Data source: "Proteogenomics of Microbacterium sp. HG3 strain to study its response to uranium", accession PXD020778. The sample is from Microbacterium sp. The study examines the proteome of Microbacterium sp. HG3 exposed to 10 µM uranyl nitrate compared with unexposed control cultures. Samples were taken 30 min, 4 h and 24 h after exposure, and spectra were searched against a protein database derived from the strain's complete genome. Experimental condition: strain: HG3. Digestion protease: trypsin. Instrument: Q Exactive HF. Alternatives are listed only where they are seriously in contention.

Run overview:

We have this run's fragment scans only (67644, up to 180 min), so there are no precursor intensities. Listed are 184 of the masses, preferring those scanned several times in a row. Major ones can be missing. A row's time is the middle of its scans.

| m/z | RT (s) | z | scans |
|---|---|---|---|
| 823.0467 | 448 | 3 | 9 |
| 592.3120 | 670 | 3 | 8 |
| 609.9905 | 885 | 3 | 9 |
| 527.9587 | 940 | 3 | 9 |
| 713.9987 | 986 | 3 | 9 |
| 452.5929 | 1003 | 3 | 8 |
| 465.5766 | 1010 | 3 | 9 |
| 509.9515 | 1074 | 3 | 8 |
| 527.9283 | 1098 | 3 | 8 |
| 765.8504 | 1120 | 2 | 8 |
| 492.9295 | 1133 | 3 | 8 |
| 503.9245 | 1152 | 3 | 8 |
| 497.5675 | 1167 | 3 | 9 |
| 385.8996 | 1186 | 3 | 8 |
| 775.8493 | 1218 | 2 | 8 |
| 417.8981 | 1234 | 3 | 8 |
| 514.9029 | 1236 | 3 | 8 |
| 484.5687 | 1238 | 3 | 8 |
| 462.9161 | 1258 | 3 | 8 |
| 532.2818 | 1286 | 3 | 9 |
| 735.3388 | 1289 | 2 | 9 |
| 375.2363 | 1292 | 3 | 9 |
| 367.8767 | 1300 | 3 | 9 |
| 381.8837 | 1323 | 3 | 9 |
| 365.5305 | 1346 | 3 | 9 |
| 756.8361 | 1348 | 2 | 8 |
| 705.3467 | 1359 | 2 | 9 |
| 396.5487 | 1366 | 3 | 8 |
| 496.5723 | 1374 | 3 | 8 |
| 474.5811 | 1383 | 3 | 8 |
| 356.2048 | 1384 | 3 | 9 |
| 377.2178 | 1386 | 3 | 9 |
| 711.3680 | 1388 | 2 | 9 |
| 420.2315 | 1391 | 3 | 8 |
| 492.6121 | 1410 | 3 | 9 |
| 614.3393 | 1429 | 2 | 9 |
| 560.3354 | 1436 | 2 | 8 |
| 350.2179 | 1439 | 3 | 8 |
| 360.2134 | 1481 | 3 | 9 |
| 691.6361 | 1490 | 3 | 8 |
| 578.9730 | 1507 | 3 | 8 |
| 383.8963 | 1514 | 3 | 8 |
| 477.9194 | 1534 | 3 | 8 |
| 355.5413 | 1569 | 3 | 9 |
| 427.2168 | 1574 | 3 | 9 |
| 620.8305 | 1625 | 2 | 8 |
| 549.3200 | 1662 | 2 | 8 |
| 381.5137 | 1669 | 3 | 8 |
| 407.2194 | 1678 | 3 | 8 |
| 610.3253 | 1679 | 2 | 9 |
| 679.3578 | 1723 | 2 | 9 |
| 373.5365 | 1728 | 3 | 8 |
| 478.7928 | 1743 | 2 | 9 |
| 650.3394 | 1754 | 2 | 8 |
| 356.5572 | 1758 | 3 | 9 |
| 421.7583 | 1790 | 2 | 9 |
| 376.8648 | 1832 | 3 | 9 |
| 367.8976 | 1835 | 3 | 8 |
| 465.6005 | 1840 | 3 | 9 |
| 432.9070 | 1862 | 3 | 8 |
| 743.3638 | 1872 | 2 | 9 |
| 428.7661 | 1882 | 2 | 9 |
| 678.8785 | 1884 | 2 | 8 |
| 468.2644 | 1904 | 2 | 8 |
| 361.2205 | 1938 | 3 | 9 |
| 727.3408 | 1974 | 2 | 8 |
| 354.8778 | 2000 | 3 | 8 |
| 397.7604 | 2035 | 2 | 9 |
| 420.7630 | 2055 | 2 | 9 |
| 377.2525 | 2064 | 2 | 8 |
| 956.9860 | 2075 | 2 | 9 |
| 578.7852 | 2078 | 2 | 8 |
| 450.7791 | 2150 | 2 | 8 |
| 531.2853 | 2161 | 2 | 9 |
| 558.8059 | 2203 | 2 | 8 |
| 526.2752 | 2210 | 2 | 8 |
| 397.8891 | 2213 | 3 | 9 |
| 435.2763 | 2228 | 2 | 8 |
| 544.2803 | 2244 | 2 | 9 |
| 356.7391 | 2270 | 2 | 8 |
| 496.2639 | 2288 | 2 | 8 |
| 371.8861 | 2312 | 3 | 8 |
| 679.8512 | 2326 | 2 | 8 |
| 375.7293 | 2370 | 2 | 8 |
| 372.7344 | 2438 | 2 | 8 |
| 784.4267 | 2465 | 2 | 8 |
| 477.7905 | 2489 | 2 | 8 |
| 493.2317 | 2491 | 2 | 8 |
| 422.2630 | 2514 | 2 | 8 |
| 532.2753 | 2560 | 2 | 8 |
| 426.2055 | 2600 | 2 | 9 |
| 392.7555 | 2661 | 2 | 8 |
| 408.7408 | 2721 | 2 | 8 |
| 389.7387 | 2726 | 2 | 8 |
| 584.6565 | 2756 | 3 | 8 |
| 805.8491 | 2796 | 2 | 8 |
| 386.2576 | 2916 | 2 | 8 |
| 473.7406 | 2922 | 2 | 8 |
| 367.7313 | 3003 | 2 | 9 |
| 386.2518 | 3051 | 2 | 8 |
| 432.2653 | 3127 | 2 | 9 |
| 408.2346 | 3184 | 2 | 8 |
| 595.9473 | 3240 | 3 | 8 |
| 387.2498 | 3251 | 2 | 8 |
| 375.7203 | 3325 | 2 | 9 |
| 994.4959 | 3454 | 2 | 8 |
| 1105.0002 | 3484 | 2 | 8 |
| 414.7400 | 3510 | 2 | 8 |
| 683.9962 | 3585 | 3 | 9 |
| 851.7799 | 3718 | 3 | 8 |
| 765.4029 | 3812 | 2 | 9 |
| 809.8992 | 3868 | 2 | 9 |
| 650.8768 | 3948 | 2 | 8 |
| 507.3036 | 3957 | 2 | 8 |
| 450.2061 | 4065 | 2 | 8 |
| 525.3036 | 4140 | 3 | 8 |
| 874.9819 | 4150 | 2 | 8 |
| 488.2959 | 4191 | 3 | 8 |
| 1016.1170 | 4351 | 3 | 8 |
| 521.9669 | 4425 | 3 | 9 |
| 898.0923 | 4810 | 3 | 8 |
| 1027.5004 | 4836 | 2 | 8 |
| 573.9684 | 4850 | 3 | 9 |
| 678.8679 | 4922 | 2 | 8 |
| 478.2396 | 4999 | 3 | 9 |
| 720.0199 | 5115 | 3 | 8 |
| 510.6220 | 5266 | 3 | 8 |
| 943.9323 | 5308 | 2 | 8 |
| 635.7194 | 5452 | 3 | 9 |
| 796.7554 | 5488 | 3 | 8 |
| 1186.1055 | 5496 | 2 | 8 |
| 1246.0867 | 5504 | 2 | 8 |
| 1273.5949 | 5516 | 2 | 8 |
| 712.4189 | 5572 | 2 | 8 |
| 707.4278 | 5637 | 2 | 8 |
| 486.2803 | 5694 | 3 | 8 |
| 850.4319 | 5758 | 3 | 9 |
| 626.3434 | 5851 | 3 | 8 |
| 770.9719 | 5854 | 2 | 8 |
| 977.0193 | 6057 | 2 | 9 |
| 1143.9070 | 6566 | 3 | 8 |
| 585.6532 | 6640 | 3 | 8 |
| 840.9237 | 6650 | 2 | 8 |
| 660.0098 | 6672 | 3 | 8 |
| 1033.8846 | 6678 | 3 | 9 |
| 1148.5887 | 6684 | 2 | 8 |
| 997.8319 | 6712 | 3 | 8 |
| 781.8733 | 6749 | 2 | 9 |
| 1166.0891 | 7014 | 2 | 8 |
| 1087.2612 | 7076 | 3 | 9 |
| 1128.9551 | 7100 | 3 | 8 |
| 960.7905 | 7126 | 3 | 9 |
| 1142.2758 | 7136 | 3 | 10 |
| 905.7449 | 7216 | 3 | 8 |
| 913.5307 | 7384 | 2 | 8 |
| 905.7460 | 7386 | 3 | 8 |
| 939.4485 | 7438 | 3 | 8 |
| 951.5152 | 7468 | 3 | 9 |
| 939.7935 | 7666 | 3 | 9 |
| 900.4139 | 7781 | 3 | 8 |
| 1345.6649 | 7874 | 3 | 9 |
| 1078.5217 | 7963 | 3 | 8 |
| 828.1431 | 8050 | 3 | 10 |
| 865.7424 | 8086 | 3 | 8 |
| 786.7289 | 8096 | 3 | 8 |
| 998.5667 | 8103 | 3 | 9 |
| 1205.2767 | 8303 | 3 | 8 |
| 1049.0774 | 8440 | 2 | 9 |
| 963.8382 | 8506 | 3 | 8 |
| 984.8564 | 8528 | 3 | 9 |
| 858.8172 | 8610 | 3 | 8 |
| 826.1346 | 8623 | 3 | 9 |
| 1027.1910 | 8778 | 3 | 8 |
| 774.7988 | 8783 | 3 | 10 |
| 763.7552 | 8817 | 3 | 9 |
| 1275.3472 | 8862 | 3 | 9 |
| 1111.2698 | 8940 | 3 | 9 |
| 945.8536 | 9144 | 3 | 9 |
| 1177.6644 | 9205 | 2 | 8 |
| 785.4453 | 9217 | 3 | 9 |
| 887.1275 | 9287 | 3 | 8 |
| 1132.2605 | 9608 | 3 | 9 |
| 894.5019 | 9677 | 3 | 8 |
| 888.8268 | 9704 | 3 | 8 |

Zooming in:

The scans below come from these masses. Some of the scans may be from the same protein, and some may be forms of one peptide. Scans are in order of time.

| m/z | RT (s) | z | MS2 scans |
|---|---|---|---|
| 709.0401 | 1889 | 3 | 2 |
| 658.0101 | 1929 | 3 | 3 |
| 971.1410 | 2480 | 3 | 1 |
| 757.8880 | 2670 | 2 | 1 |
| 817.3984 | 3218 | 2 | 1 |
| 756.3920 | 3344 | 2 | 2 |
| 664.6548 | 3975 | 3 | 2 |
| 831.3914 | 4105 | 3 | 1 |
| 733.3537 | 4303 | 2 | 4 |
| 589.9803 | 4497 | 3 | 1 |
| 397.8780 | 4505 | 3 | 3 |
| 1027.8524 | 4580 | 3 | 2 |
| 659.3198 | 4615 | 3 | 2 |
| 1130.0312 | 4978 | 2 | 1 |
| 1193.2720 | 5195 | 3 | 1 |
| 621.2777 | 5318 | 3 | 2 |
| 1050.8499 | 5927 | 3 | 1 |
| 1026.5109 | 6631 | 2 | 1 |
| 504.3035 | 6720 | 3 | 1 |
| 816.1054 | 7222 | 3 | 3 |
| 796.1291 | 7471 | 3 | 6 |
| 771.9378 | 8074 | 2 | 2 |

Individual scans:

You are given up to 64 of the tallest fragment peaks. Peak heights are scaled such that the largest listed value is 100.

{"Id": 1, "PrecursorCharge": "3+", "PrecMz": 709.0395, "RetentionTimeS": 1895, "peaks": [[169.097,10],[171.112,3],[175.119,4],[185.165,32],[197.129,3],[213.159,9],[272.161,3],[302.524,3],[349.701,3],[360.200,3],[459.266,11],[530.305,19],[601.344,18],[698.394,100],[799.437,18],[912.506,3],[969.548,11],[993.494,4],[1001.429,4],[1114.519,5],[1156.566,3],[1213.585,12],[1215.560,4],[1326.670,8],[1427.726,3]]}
Identified fragments: 175.119 = y1, 360.200 = y3, 459.266 = y4, 530.305 = y5, 601.344 = y6, 698.394 = y7, 349.701 = y7++, 799.437 = y8, 969.548 = y10, 213.159 = b2, 993.494 = b9, 1156.566 = b10, 1213.585 = b11, 1326.670 = b12, 1427.726 = b13, 185.165 = a2, 169.097 = internal-PA, 171.112 = internal-GL, 272.161 = internal-GLT
Candidate: LVKEHEADAYGLTPAAVQGR, almost certain

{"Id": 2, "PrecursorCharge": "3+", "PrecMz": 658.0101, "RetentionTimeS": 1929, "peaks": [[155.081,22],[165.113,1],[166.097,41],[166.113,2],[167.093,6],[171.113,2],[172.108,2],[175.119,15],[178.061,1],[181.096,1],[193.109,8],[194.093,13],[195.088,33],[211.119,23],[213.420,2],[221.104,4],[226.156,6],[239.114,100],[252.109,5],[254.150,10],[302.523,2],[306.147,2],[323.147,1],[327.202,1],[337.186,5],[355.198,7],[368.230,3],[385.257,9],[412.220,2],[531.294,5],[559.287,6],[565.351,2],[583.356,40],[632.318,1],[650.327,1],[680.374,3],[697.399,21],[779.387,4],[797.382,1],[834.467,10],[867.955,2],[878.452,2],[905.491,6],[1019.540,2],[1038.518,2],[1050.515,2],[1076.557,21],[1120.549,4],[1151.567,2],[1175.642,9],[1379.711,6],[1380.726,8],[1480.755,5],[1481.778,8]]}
Identified fragments: 175.119 = y1, 385.257 = y3, 583.356 = y5, 697.399 = y6, 834.467 = y7, 905.491 = y8, 1019.540 = y9, 1076.557 = y10, 1175.642 = y11, 1379.711 = y13, 1480.755 = y14, 239.114 = b2, 650.327 = b7, 797.382 = b8, 368.230 = y3-NH3, 565.351 = y5-H2O, 680.374 = y6-NH3, 221.104 = b2-H2O, 632.318 = b7-H2O, 779.387 = b8-H2O, 878.452 = b9-H2O, 1050.515 = b11-NH3, 1120.549 = b12-H2O, 211.119 = a2, 155.081 = internal-PG, 252.109 = internal-HN, 254.150 = internal-PGV, 306.147 = internal-TGF, 323.147 = internal-NAH, 355.198 = internal-TPGV, 412.220 = internal-PGVTG, 559.287 = internal-PGVTGF, 1380.726 = y13 M+1
Candidate: HTPGVTGFVGNAHNPTPLR, almost certain
Source protein: Transcription termination/antitermination protein NusG (nusG, A0AAJ5SHC6, Microbacterium maritypicum)

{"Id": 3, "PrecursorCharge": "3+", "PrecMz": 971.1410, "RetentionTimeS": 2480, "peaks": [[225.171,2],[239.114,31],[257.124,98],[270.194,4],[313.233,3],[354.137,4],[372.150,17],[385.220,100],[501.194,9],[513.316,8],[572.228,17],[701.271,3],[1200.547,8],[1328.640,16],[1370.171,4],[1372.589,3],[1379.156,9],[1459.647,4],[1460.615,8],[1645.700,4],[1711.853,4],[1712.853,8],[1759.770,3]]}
Identified fragments: 257.124 = y2, 372.150 = y3, 501.194 = y4, 572.228 = y5, 701.271 = y6, 1200.547 = y10, 1372.589 = y12, 1459.647 = y13, 1645.700 = y14, 270.194 = b2, 385.220 = b3, 513.316 = b4, 1711.853 = b15, 239.114 = y2-H2O, 354.137 = y3-H2O, 1370.171 = b24-NH3++, 1712.853 = b15 M+1
Candidate: RIDKPGTFHTLWSGDRTEIEAEDTH, almost certain

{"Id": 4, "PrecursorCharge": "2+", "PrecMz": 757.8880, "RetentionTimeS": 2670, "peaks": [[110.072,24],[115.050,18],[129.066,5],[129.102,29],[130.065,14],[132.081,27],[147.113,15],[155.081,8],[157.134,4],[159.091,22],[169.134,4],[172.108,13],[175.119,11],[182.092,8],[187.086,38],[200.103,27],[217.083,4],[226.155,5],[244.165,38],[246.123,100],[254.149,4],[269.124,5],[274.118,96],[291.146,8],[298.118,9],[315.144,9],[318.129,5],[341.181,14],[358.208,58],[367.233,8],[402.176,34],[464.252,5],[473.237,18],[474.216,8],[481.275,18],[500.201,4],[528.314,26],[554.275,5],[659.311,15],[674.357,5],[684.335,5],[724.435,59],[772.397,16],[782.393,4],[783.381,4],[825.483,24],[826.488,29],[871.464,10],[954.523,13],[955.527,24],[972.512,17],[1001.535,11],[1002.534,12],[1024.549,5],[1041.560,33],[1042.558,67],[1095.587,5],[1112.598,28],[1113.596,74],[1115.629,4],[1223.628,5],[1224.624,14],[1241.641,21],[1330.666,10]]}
Identified fragments: 147.113 = y1, 244.165 = y2, 358.208 = y3, 528.314 = y5, 724.435 = y7, 825.483 = y8, 954.523 = y9, 1041.560 = y10, 1112.598 = y11, 274.118 = b2, 402.176 = b3, 129.102 = y1-H2O, 226.155 = y2-H2O, 341.181 = y3-NH3, 1223.628 = y12-NH3, 246.123 = a2, 172.108 = internal-QA-CO, 200.103 = internal-QA, 217.083 = internal-SE, 254.149 = internal-PVG, 315.144 = internal-WQ, 318.129 = internal-SET, 367.233 = internal-PVGI, 481.275 = internal-PVGIN, 159.091 = imm W, 826.488 = y8 M+1, 955.527 = y9 M+1, 1042.558 = y10 M+1, 1113.596 = y11 M+1, 1224.624 = y12-NH3 M+1
Candidate: SWQASETPVGINPK at M+1, highly likely
Source protein: DUF4191 domain-containing protein (PWF71_07630, A0AAJ5VE38, Microbacterium maritypicum)

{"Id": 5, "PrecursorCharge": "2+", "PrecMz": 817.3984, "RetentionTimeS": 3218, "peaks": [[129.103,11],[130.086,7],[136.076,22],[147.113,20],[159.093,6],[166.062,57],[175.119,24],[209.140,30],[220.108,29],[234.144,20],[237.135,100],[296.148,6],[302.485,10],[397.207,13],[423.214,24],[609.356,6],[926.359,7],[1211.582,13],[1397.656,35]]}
Identified fragments: 147.113 = y1, 234.144 = y2, 397.207 = y3, 609.356 = y5, 1211.582 = y11, 1397.656 = y12, 237.135 = b2, 423.214 = b3, 926.359 = b8, 129.103 = y1-H2O, 130.086 = y1-NH3, 209.140 = a2, 136.076 = imm Y, 159.093 = imm W
Candidate: VHWSDDDAVLVYSK, almost certain

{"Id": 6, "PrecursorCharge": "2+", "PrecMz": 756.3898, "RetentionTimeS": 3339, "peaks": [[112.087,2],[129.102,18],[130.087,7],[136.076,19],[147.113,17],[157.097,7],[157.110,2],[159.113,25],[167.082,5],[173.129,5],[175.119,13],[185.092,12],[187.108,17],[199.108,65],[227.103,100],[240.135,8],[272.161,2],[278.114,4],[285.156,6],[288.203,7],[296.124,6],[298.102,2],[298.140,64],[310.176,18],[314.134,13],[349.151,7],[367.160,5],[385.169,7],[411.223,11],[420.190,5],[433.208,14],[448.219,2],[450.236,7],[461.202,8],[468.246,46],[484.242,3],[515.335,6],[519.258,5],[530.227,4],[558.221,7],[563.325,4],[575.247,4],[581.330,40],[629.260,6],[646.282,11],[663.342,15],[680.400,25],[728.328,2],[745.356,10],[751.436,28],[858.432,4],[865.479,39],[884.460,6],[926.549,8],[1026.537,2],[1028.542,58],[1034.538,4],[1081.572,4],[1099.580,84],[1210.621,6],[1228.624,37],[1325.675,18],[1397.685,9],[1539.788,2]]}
Identified fragments: 147.113 = y1, 310.176 = y2, 411.223 = y3, 468.246 = y4, 581.330 = y5, 680.400 = y6, 751.436 = y7, 865.479 = y8, 1028.542 = y9, 1099.580 = y10, 1228.624 = y11, 1325.675 = y12, 663.342 = y12++, 187.108 = b2, 484.242 = b5, 129.102 = y1-H2O, 130.087 = y1-NH3, 450.236 = y4-H2O, 563.325 = y5-H2O, 1081.572 = y10-H2O, 1210.621 = y11-H2O, 159.113 = a2, 157.097 = internal-SP-CO, 167.082 = internal-SP-H2O, 185.092 = internal-SP, 199.108 = internal-PE-CO, 227.103 = internal-PE, 272.161 = internal-IGT, 278.114 = internal-YN, 285.156 = internal-NAV, 296.124 = internal-SPE-H2O, 298.140 = internal-PEA, 314.134 = internal-SPE, 349.151 = internal-AYN, 385.169 = internal-SPEA, 420.190 = internal-AYNA, 448.219 = internal-YNAV, 461.202 = internal-PEAY, 575.247 = internal-PEAYN, 646.282 = internal-PEAYNA, 136.076 = imm Y
Candidate: VSPEAYNAVIGTYK, almost certain
Source protein: Succinate dehydrogenase, cytochrome b556 subunit (sdhC, A0ACD4B9J3, Microbacterium maritypicum)

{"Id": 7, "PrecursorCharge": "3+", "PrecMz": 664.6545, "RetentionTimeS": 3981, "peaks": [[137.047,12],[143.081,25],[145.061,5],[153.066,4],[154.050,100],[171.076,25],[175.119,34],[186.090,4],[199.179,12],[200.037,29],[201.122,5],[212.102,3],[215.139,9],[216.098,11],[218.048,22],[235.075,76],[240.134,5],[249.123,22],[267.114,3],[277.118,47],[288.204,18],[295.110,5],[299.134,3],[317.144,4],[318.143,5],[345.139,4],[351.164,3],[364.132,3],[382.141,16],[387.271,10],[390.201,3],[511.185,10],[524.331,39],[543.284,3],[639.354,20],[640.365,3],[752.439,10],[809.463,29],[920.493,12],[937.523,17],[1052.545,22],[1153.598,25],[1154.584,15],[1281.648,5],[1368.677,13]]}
Identified fragments: 175.119 = y1, 288.204 = y2, 387.271 = y3, 524.331 = y4, 639.354 = y5, 752.439 = y6, 809.463 = y7, 937.523 = y8, 1052.545 = y9, 1153.598 = y10, 1281.648 = y12, 1368.677 = y13, 235.075 = b2, 382.141 = b3, 511.185 = b4, 920.493 = y8-NH3, 171.076 = b2-CH4SO, 318.143 = b3-CH4SO, 364.132 = b3-H2O, 145.061 = internal-SG, 201.122 = internal-LS, 216.098 = internal-SGA, 249.123 = internal-FE-CO, 267.114 = internal-M[Oxidation]F-CO, 277.118 = internal-FE, 295.110 = internal-M[Oxidation]F, 317.144 = internal-SGAT, 345.139 = internal-TDQ, 390.201 = internal-FEL
Candidate: SM[Oxidation]FELSGATDQGLDHVLR, almost certain

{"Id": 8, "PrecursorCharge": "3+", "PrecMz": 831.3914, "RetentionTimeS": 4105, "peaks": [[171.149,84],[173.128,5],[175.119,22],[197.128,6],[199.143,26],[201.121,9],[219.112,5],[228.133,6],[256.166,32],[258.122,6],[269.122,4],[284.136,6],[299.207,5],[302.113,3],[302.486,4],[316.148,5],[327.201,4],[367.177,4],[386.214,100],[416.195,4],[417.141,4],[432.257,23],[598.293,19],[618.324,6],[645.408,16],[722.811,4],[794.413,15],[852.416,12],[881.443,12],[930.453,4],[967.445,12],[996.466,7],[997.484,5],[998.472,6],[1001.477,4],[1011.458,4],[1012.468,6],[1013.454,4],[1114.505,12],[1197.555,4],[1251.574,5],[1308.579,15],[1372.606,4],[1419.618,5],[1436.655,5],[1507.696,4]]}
Identified fragments: 175.119 = y1, 432.257 = y3, 618.324 = y5, 852.416 = y7, 967.445 = y8, 1114.505 = y9, 1251.574 = y10, 1308.579 = y11, 1436.655 = y12, 1507.696 = y13, 199.143 = b2, 256.166 = b3, 327.201 = b4, 1419.618 = y12-NH3, 171.149 = a2, 299.207 = a4, 228.133 = internal-VGA, 258.122 = internal-AW, 302.113 = internal-WD, 417.141 = internal-WDD
Candidate: VVGAWDDLEAQGHFDFSADKER, almost certain
Probably co-isolated: ASLDATC[Carbamidomethyl]KYPWTVDSPVPDPGGR (3+, m/z 830.40): 386.214 = y4, 598.293 = y6, 794.413 = y8, 881.443 = y9

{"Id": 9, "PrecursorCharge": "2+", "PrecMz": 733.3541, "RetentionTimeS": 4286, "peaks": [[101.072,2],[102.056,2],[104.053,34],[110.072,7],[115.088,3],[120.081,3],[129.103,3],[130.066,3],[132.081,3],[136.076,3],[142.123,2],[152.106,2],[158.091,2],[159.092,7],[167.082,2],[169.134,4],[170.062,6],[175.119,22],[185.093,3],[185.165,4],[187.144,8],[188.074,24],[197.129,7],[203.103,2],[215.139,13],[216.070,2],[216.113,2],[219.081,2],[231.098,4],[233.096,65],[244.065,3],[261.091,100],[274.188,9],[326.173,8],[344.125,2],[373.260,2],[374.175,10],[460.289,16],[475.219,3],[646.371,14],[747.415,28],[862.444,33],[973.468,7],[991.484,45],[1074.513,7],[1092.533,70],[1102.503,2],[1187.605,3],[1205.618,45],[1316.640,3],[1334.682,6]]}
Identified fragments: 175.119 = y1, 274.188 = y2, 373.260 = y3, 460.289 = y4, 646.371 = y5, 747.415 = y6, 862.444 = y7, 991.484 = y8, 1092.533 = y9, 1205.618 = y10, 261.091 = b2, 374.175 = b3, 475.219 = b4, 158.091 = y1-NH3, 973.468 = y8-H2O, 1074.513 = y9-H2O, 1187.605 = y10-H2O, 1316.640 = y11-H2O, 233.096 = a2, 187.144 = internal-LT-CO, 197.129 = internal-LT-H2O, 203.103 = internal-TE-CO, 215.139 = internal-LT, 231.098 = internal-TE, 102.056 = imm E, 104.053 = imm M, 159.092 = imm W
Candidate: MELTEDTWSVVR, almost certain
Source protein: Transcription termination/antitermination protein NusG (nusG, A0AAJ5SHC6, Microbacterium maritypicum)

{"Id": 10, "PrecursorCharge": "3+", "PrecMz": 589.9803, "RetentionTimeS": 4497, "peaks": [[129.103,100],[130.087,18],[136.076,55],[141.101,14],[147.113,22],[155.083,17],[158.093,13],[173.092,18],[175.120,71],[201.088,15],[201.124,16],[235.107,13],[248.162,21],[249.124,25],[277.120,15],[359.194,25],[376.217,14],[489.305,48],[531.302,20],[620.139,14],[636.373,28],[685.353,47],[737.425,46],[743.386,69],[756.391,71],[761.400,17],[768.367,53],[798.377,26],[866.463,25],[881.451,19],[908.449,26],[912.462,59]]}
Identified fragments: nothing assigned
Candidate: no confident match
Some peaks fit a peptide that may have been co-isolated: KLNEAEAFETFLQTK (3+, m/z 590.31): 147.113 = y1, 248.162 = y2, 376.217 = y3, 489.305 = y4, 636.373 = y5, 685.353 = b6, 756.391 = b7, 866.463 = y7

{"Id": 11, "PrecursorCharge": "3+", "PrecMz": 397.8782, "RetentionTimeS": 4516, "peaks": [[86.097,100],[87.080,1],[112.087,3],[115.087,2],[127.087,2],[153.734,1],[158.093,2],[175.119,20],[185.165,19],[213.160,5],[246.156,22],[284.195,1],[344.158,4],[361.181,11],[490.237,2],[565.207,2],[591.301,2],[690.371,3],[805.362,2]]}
Identified fragments: 175.119 = y1, 246.156 = y2, 361.181 = b4, 158.093 = y1-NH3, 344.158 = y3-NH3, 112.087 = imm R-NH3
Candidate: AFAAGRKEDAR, more likely than not

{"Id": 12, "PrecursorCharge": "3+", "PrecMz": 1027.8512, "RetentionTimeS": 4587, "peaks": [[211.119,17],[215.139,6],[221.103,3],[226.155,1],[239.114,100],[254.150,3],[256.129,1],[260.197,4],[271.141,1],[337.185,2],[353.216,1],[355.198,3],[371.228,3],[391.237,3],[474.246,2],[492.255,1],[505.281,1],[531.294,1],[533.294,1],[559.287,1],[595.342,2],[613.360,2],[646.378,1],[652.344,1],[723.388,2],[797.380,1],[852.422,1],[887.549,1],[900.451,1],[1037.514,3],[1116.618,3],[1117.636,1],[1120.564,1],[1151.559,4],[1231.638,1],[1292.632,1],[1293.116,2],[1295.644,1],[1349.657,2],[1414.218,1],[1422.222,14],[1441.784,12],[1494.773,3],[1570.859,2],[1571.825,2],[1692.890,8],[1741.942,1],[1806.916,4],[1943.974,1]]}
Against scan 2, the neutral mass is about 1109.52 Da heavier. Shared peaks include scan 2's b2 and b8. Shifted by that mass: that scan's y3 to 1494.773 (y12 here), y5 to 1692.890 (y14 here), y6 to 1806.916 (y15 here), y7 to 1943.974 (y16 here).
Identified fragments: 260.197 = y2, 391.237 = y3, 505.281 = y4, 652.344 = y5, 723.388 = y6, 852.422 = y7, 1494.773 = y12, 1692.890 = y14, 1806.916 = y15, 1943.974 = y16, 1295.644 = y23++, 1422.222 = y26++, 239.114 = b2, 492.255 = b5, 797.380 = b8, 221.103 = b2-H2O, 474.246 = b5-H2O, 1120.564 = b12-H2O, 211.119 = a2, 254.150 = internal-PGV, 256.129 = internal-TPG, 271.141 = internal-VGN, 355.198 = internal-TPGV, 559.287 = internal-PGVTGF
Candidate: HTPGVTGFVGNAHNPTPLRFEEAFNMLK, highly likely
Source protein: Transcription termination/antitermination protein NusG (nusG, A0AAJ5SHC6, Microbacterium maritypicum)
Probably co-isolated: TIVGLEPLDGGDLKIGETVK (2+, m/z 1027.57): 215.139 = b2, 371.228 = b4, 533.294 = y5, 646.378 = y6, 887.549 = y8, 1116.618 = y11, 1441.784 = y14

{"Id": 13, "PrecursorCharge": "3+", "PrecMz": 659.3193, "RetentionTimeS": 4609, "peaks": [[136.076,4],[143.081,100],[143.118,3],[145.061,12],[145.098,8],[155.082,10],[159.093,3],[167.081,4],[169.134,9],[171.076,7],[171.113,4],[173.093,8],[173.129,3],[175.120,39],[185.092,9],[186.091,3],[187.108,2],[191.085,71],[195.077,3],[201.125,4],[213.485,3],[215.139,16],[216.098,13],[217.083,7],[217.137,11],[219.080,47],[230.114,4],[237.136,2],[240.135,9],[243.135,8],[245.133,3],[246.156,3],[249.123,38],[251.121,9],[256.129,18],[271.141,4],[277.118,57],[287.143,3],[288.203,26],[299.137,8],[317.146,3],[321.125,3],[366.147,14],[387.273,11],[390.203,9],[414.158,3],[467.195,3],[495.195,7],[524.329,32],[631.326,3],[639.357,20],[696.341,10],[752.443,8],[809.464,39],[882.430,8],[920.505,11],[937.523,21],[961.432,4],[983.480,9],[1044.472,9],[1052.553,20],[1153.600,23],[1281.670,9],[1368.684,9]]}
Against scan 7, the neutral mass is about 16.01 Da lighter. Shared peaks include that scan's y5, y6, y7, y8, y9, y10, y12 and y13.
Identified fragments: 175.120 = y1, 288.203 = y2, 387.273 = y3, 524.329 = y4, 639.357 = y5, 752.443 = y6, 809.464 = y7, 937.523 = y8, 1052.553 = y9, 1153.600 = y10, 1281.670 = y12, 1368.684 = y13, 219.080 = b2, 366.147 = b3, 495.195 = b4, 920.505 = y8-NH3, 191.085 = a2, 467.195 = a4, 143.118 = internal-GL-CO, 145.061 = internal-SG, 145.098 = internal-AT-CO, 155.082 = internal-AT-H2O, 171.113 = internal-GL, 173.093 = internal-AT, 173.129 = internal-LS-CO, 201.125 = internal-LS, 215.139 = internal-EL-CO, 216.098 = internal-SGA, 217.083 = internal-TD, 230.114 = internal-GAT, 237.136 = internal-HV, 243.135 = internal-EL, 249.123 = internal-FE-CO, 277.118 = internal-FE, 317.146 = internal-SGAT, 390.203 = internal-FEL
Candidate: SMFELSGATDQGLDHVLR, highly likely

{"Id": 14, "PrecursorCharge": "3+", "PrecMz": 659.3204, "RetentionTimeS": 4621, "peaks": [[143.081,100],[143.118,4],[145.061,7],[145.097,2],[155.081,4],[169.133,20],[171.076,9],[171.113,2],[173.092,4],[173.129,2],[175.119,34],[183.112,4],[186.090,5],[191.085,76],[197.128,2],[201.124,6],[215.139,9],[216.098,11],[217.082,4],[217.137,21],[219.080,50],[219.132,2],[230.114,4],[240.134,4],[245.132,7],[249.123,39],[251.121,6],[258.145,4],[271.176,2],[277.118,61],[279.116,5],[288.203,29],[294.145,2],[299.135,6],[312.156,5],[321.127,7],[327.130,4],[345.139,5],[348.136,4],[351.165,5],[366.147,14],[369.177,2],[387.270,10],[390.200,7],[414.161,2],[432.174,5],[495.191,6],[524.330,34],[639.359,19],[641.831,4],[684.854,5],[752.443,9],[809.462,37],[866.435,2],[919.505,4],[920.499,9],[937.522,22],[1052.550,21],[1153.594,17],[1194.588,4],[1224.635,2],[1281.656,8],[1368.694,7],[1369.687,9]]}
The same precursor as scan 13 and at about the same time. Shared peaks include scan 13's y5, y6, y7, y8, y9, y10, y12 and y13.
Identified fragments: 175.119 = y1, 288.203 = y2, 387.270 = y3, 524.330 = y4, 639.359 = y5, 752.443 = y6, 809.462 = y7, 937.522 = y8, 1052.550 = y9, 1153.594 = y10, 1224.635 = y11, 1281.656 = y12, 1368.694 = y13, 684.854 = y13++, 219.080 = b2, 366.147 = b3, 495.191 = b4, 271.176 = y2-NH3, 919.505 = y8-H2O, 920.499 = y8-NH3, 348.136 = b3-H2O, 191.085 = a2, 143.118 = internal-GL-CO, 145.061 = internal-SG, 145.097 = internal-AT-CO, 155.081 = internal-AT-H2O, 171.113 = internal-GL, 173.092 = internal-AT, 173.129 = internal-LS-CO, 183.112 = internal-LS-H2O, 201.124 = internal-LS, 216.098 = internal-SGA, 217.082 = internal-TD, 230.114 = internal-GAT, 240.134 = internal-LSG-H2O, 249.123 = internal-FE-CO, 251.121 = internal-MF-CO, 258.145 = internal-LSG, 277.118 = internal-FE, 279.116 = internal-MF, 327.130 = internal-TDQ-H2O, 345.139 = internal-TDQ, 390.200 = internal-FEL, 1369.687 = y13 M+1
Candidate: SMFELSGATDQGLDHVLR, almost certain

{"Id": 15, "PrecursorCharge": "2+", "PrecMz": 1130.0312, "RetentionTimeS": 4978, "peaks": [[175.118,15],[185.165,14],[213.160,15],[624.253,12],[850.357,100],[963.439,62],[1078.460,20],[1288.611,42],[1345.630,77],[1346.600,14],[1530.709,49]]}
Identified fragments: 175.118 = y1, 624.253 = y5, 850.357 = y7, 963.439 = y8, 1078.460 = y9, 1288.611 = y11, 1345.630 = y12, 1530.709 = y14, 213.160 = b2, 185.165 = a2
Candidate: LVTDWNGQGPIDLPEC[Carbamidomethyl]SAMR, highly likely

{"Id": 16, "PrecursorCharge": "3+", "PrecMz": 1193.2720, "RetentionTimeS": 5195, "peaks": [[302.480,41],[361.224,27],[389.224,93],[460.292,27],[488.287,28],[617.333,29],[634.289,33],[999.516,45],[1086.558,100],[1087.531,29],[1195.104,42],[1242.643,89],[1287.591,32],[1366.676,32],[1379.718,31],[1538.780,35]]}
Identified fragments: 999.516 = y10, 1086.558 = y11, 1242.643 = y13, 1379.718 = y14, 389.224 = b4, 488.287 = b5, 617.333 = b6, 361.224 = a4, 460.292 = a5
Candidate: GAIFVEEVDEVPEGAHIVFSAHGVSPAVVNAASDR at M+2, about even

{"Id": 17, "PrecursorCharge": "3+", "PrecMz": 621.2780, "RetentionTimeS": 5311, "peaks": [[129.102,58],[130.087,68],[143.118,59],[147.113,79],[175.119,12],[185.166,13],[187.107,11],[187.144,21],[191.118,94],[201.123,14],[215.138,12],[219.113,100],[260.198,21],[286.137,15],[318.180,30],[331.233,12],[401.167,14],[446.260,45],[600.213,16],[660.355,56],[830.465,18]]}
Identified fragments: nothing assigned
Candidate: no confident match

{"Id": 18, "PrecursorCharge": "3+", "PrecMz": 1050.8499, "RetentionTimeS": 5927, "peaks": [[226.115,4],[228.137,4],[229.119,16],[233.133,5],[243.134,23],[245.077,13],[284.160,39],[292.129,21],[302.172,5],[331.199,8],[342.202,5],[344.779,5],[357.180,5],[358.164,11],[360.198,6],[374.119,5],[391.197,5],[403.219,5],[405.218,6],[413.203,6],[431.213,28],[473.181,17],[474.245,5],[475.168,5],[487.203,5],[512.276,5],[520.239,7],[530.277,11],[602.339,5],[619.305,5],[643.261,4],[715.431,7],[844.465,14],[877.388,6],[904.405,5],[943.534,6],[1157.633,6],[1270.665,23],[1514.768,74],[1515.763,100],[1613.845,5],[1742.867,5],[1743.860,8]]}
Identified fragments: 360.198 = y3, 474.245 = y4, 602.339 = y5, 715.431 = y6, 844.465 = y7, 943.534 = y8, 1157.633 = y10, 302.172 = b3, 431.213 = b4, 530.277 = b5, 284.160 = b3-H2O, 413.203 = b4-H2O, 512.276 = b5-H2O, 403.219 = a4, 342.202 = internal-LEV, 357.180 = internal-QVE, 358.164 = internal-EVE, 391.197 = internal-YQV, 520.239 = internal-DIYQ
Candidate: STLEVEDDIYQVEVPM[Oxidation]EDVVEIKNGQR, highly likely
Source protein: a variant or close relative of Transcription termination/antitermination protein NusG (nusG, A0AAJ5SHC6, Microbacterium maritypicum)

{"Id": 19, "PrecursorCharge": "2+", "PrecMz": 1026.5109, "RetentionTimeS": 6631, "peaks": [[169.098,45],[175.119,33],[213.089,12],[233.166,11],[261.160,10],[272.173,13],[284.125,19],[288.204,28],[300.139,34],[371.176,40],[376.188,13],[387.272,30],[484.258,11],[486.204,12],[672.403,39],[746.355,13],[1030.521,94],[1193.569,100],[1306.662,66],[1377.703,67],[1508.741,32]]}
Identified fragments: 175.119 = y1, 387.272 = y3, 672.403 = y6, 1030.521 = y10, 1193.569 = y11, 1306.662 = y12, 1377.703 = y13, 1508.741 = y14, 261.160 = b2, 376.188 = b3, 746.355 = b7, 233.166 = a2, 169.098 = internal-PA, 213.089 = internal-DP, 284.125 = internal-DPA, 300.139 = internal-PAM, 371.176 = internal-PAMA, 484.258 = internal-PAMAL
Candidate: LFDPAMALYGGEDGLDIVR, almost certain
Source protein: Release factor glutamine methyltransferase (prmC, A0AAJ5SLZ5, Microbacterium maritypicum)

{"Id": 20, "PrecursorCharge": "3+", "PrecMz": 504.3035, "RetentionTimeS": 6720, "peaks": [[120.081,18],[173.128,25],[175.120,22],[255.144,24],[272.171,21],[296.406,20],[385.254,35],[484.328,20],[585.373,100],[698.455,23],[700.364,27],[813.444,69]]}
Identified fragments: 175.120 = y1, 272.171 = y2, 385.254 = y3, 484.328 = y4, 585.373 = y5, 698.455 = y6, 700.364 = b6, 813.444 = b7, 255.144 = y2-NH3
Candidate: SDLRDLLLTVLPR, almost certain

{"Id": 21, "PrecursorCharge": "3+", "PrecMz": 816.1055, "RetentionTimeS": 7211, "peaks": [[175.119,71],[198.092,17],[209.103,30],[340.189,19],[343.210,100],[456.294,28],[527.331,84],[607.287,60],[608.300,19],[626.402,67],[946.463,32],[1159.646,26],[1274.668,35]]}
Identified fragments: 175.119 = y1, 343.210 = y3, 456.294 = y4, 527.331 = y5, 626.402 = y6, 1159.646 = y11, 1274.668 = y12, 209.103 = b2, 607.287 = b6, 946.463 = b9, 340.189 = internal-PLE
Candidate: AHPSDVPLELIDGFDTLVALPAR, highly likely
Source protein: Zinc-binding alcohol dehydrogenase (MLI01_15610, A0A4Y4B4W2, Microbacterium maritypicum)

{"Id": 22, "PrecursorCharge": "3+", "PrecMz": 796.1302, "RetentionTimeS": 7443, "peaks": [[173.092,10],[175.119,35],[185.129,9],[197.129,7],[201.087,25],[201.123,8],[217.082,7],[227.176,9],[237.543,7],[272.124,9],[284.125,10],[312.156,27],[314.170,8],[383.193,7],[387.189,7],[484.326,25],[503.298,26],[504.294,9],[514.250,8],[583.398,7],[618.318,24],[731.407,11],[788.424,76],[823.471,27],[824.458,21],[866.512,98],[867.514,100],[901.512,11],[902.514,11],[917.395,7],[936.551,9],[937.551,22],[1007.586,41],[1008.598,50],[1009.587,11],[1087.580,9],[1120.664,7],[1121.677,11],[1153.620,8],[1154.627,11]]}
Identified fragments: 175.119 = y1, 484.326 = y4, 583.398 = y5, 866.512 = y8, 937.551 = y9, 1153.620 = y11, 823.471 = b7, 936.551 = b8, 1007.586 = b9, 504.294 = b9++, 1120.664 = b10, 902.514 = b17++, 284.125 = internal-PGE, 312.156 = internal-DVP, 383.193 = internal-PGEV, 867.514 = y8 M+1, 1008.598 = b9 M+1, 1154.627 = y11 M+1
Candidate: RIDVPELLAILDTAPGEVPVLR, highly likely

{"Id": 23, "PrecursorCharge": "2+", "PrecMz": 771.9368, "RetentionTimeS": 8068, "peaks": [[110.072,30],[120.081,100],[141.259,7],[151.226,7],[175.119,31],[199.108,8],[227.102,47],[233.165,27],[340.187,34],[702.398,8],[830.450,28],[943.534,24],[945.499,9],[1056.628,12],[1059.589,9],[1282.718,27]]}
Identified fragments: 175.119 = y1, 702.398 = y5, 830.450 = y6, 943.534 = y7, 1056.628 = y8, 1282.718 = y10, 233.165 = a2, 199.108 = internal-PE-CO, 227.102 = internal-PE, 340.187 = internal-LPE, 120.081 = imm F
Candidate: FLPELIQLIWDR, almost certain
Source protein: Zinc-dependent alcohol dehydrogenase family protein (PWF71_16895, A0AAJ5VB02, Microbacterium maritypicum)

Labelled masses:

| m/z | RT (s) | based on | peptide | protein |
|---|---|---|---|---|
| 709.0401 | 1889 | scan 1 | LVKEHEADAYGLTPAAVQGR | - |
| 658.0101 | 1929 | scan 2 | HTPGVTGFVGNAHNPTPLR | nusG |
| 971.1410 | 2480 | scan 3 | RIDKPGTFHTLWSGDRTEIEAEDTH | - |
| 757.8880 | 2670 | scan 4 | SWQASETPVGINPK at M+1 | DUF4191 domain-containing protein (A0AAJ5VE38) |
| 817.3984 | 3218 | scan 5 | VHWSDDDAVLVYSK | - |
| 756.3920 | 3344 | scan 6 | VSPEAYNAVIGTYK | sdhC |
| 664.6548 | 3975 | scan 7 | SM[Oxidation]FELSGATDQGLDHVLR | - |
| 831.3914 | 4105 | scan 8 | VVGAWDDLEAQGHFDFSADKER | - |
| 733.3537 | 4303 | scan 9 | MELTEDTWSVVR | nusG |
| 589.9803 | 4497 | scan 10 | unassigned | - |
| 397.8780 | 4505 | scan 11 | AFAAGRKEDAR (uncertain) | - |
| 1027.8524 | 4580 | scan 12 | HTPGVTGFVGNAHNPTPLRFEEAFNMLK | nusG |
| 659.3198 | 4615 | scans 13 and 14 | SMFELSGATDQGLDHVLR | - |
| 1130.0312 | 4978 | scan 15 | LVTDWNGQGPIDLPEC[Carbamidomethyl]SAMR | - |
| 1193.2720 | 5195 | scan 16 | GAIFVEEVDEVPEGAHIVFSAHGVSPAVVNAASDR at M+2 (uncertain) | - |
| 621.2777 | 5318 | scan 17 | unassigned | - |
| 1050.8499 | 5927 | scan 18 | STLEVEDDIYQVEVPM[Oxidation]EDVVEIKNGQR | a variant or close relative of nusG |
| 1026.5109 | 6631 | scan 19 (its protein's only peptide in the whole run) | LFDPAMALYGGEDGLDIVR | prmC (rests on one peptide) |
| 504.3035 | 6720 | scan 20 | SDLRDLLLTVLPR | - |
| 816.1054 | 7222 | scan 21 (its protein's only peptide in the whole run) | AHPSDVPLELIDGFDTLVALPAR | Zinc-binding alcohol dehydrogenase (A0A4Y4B4W2) (rests on one peptide) |
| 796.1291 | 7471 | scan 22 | RIDVPELLAILDTAPGEVPVLR | - |
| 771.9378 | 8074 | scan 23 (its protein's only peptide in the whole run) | FLPELIQLIWDR | Zinc-dependent alcohol dehydrogenase family protein (A0AAJ5VB02) (rests on one peptide) |

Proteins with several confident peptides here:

- Scans 2, 9, 12 and 18: 4 peptides of Transcription termination/antitermination protein NusG (nusG, A0AAJ5SHC6, Microbacterium maritypicum) or of its close relatives.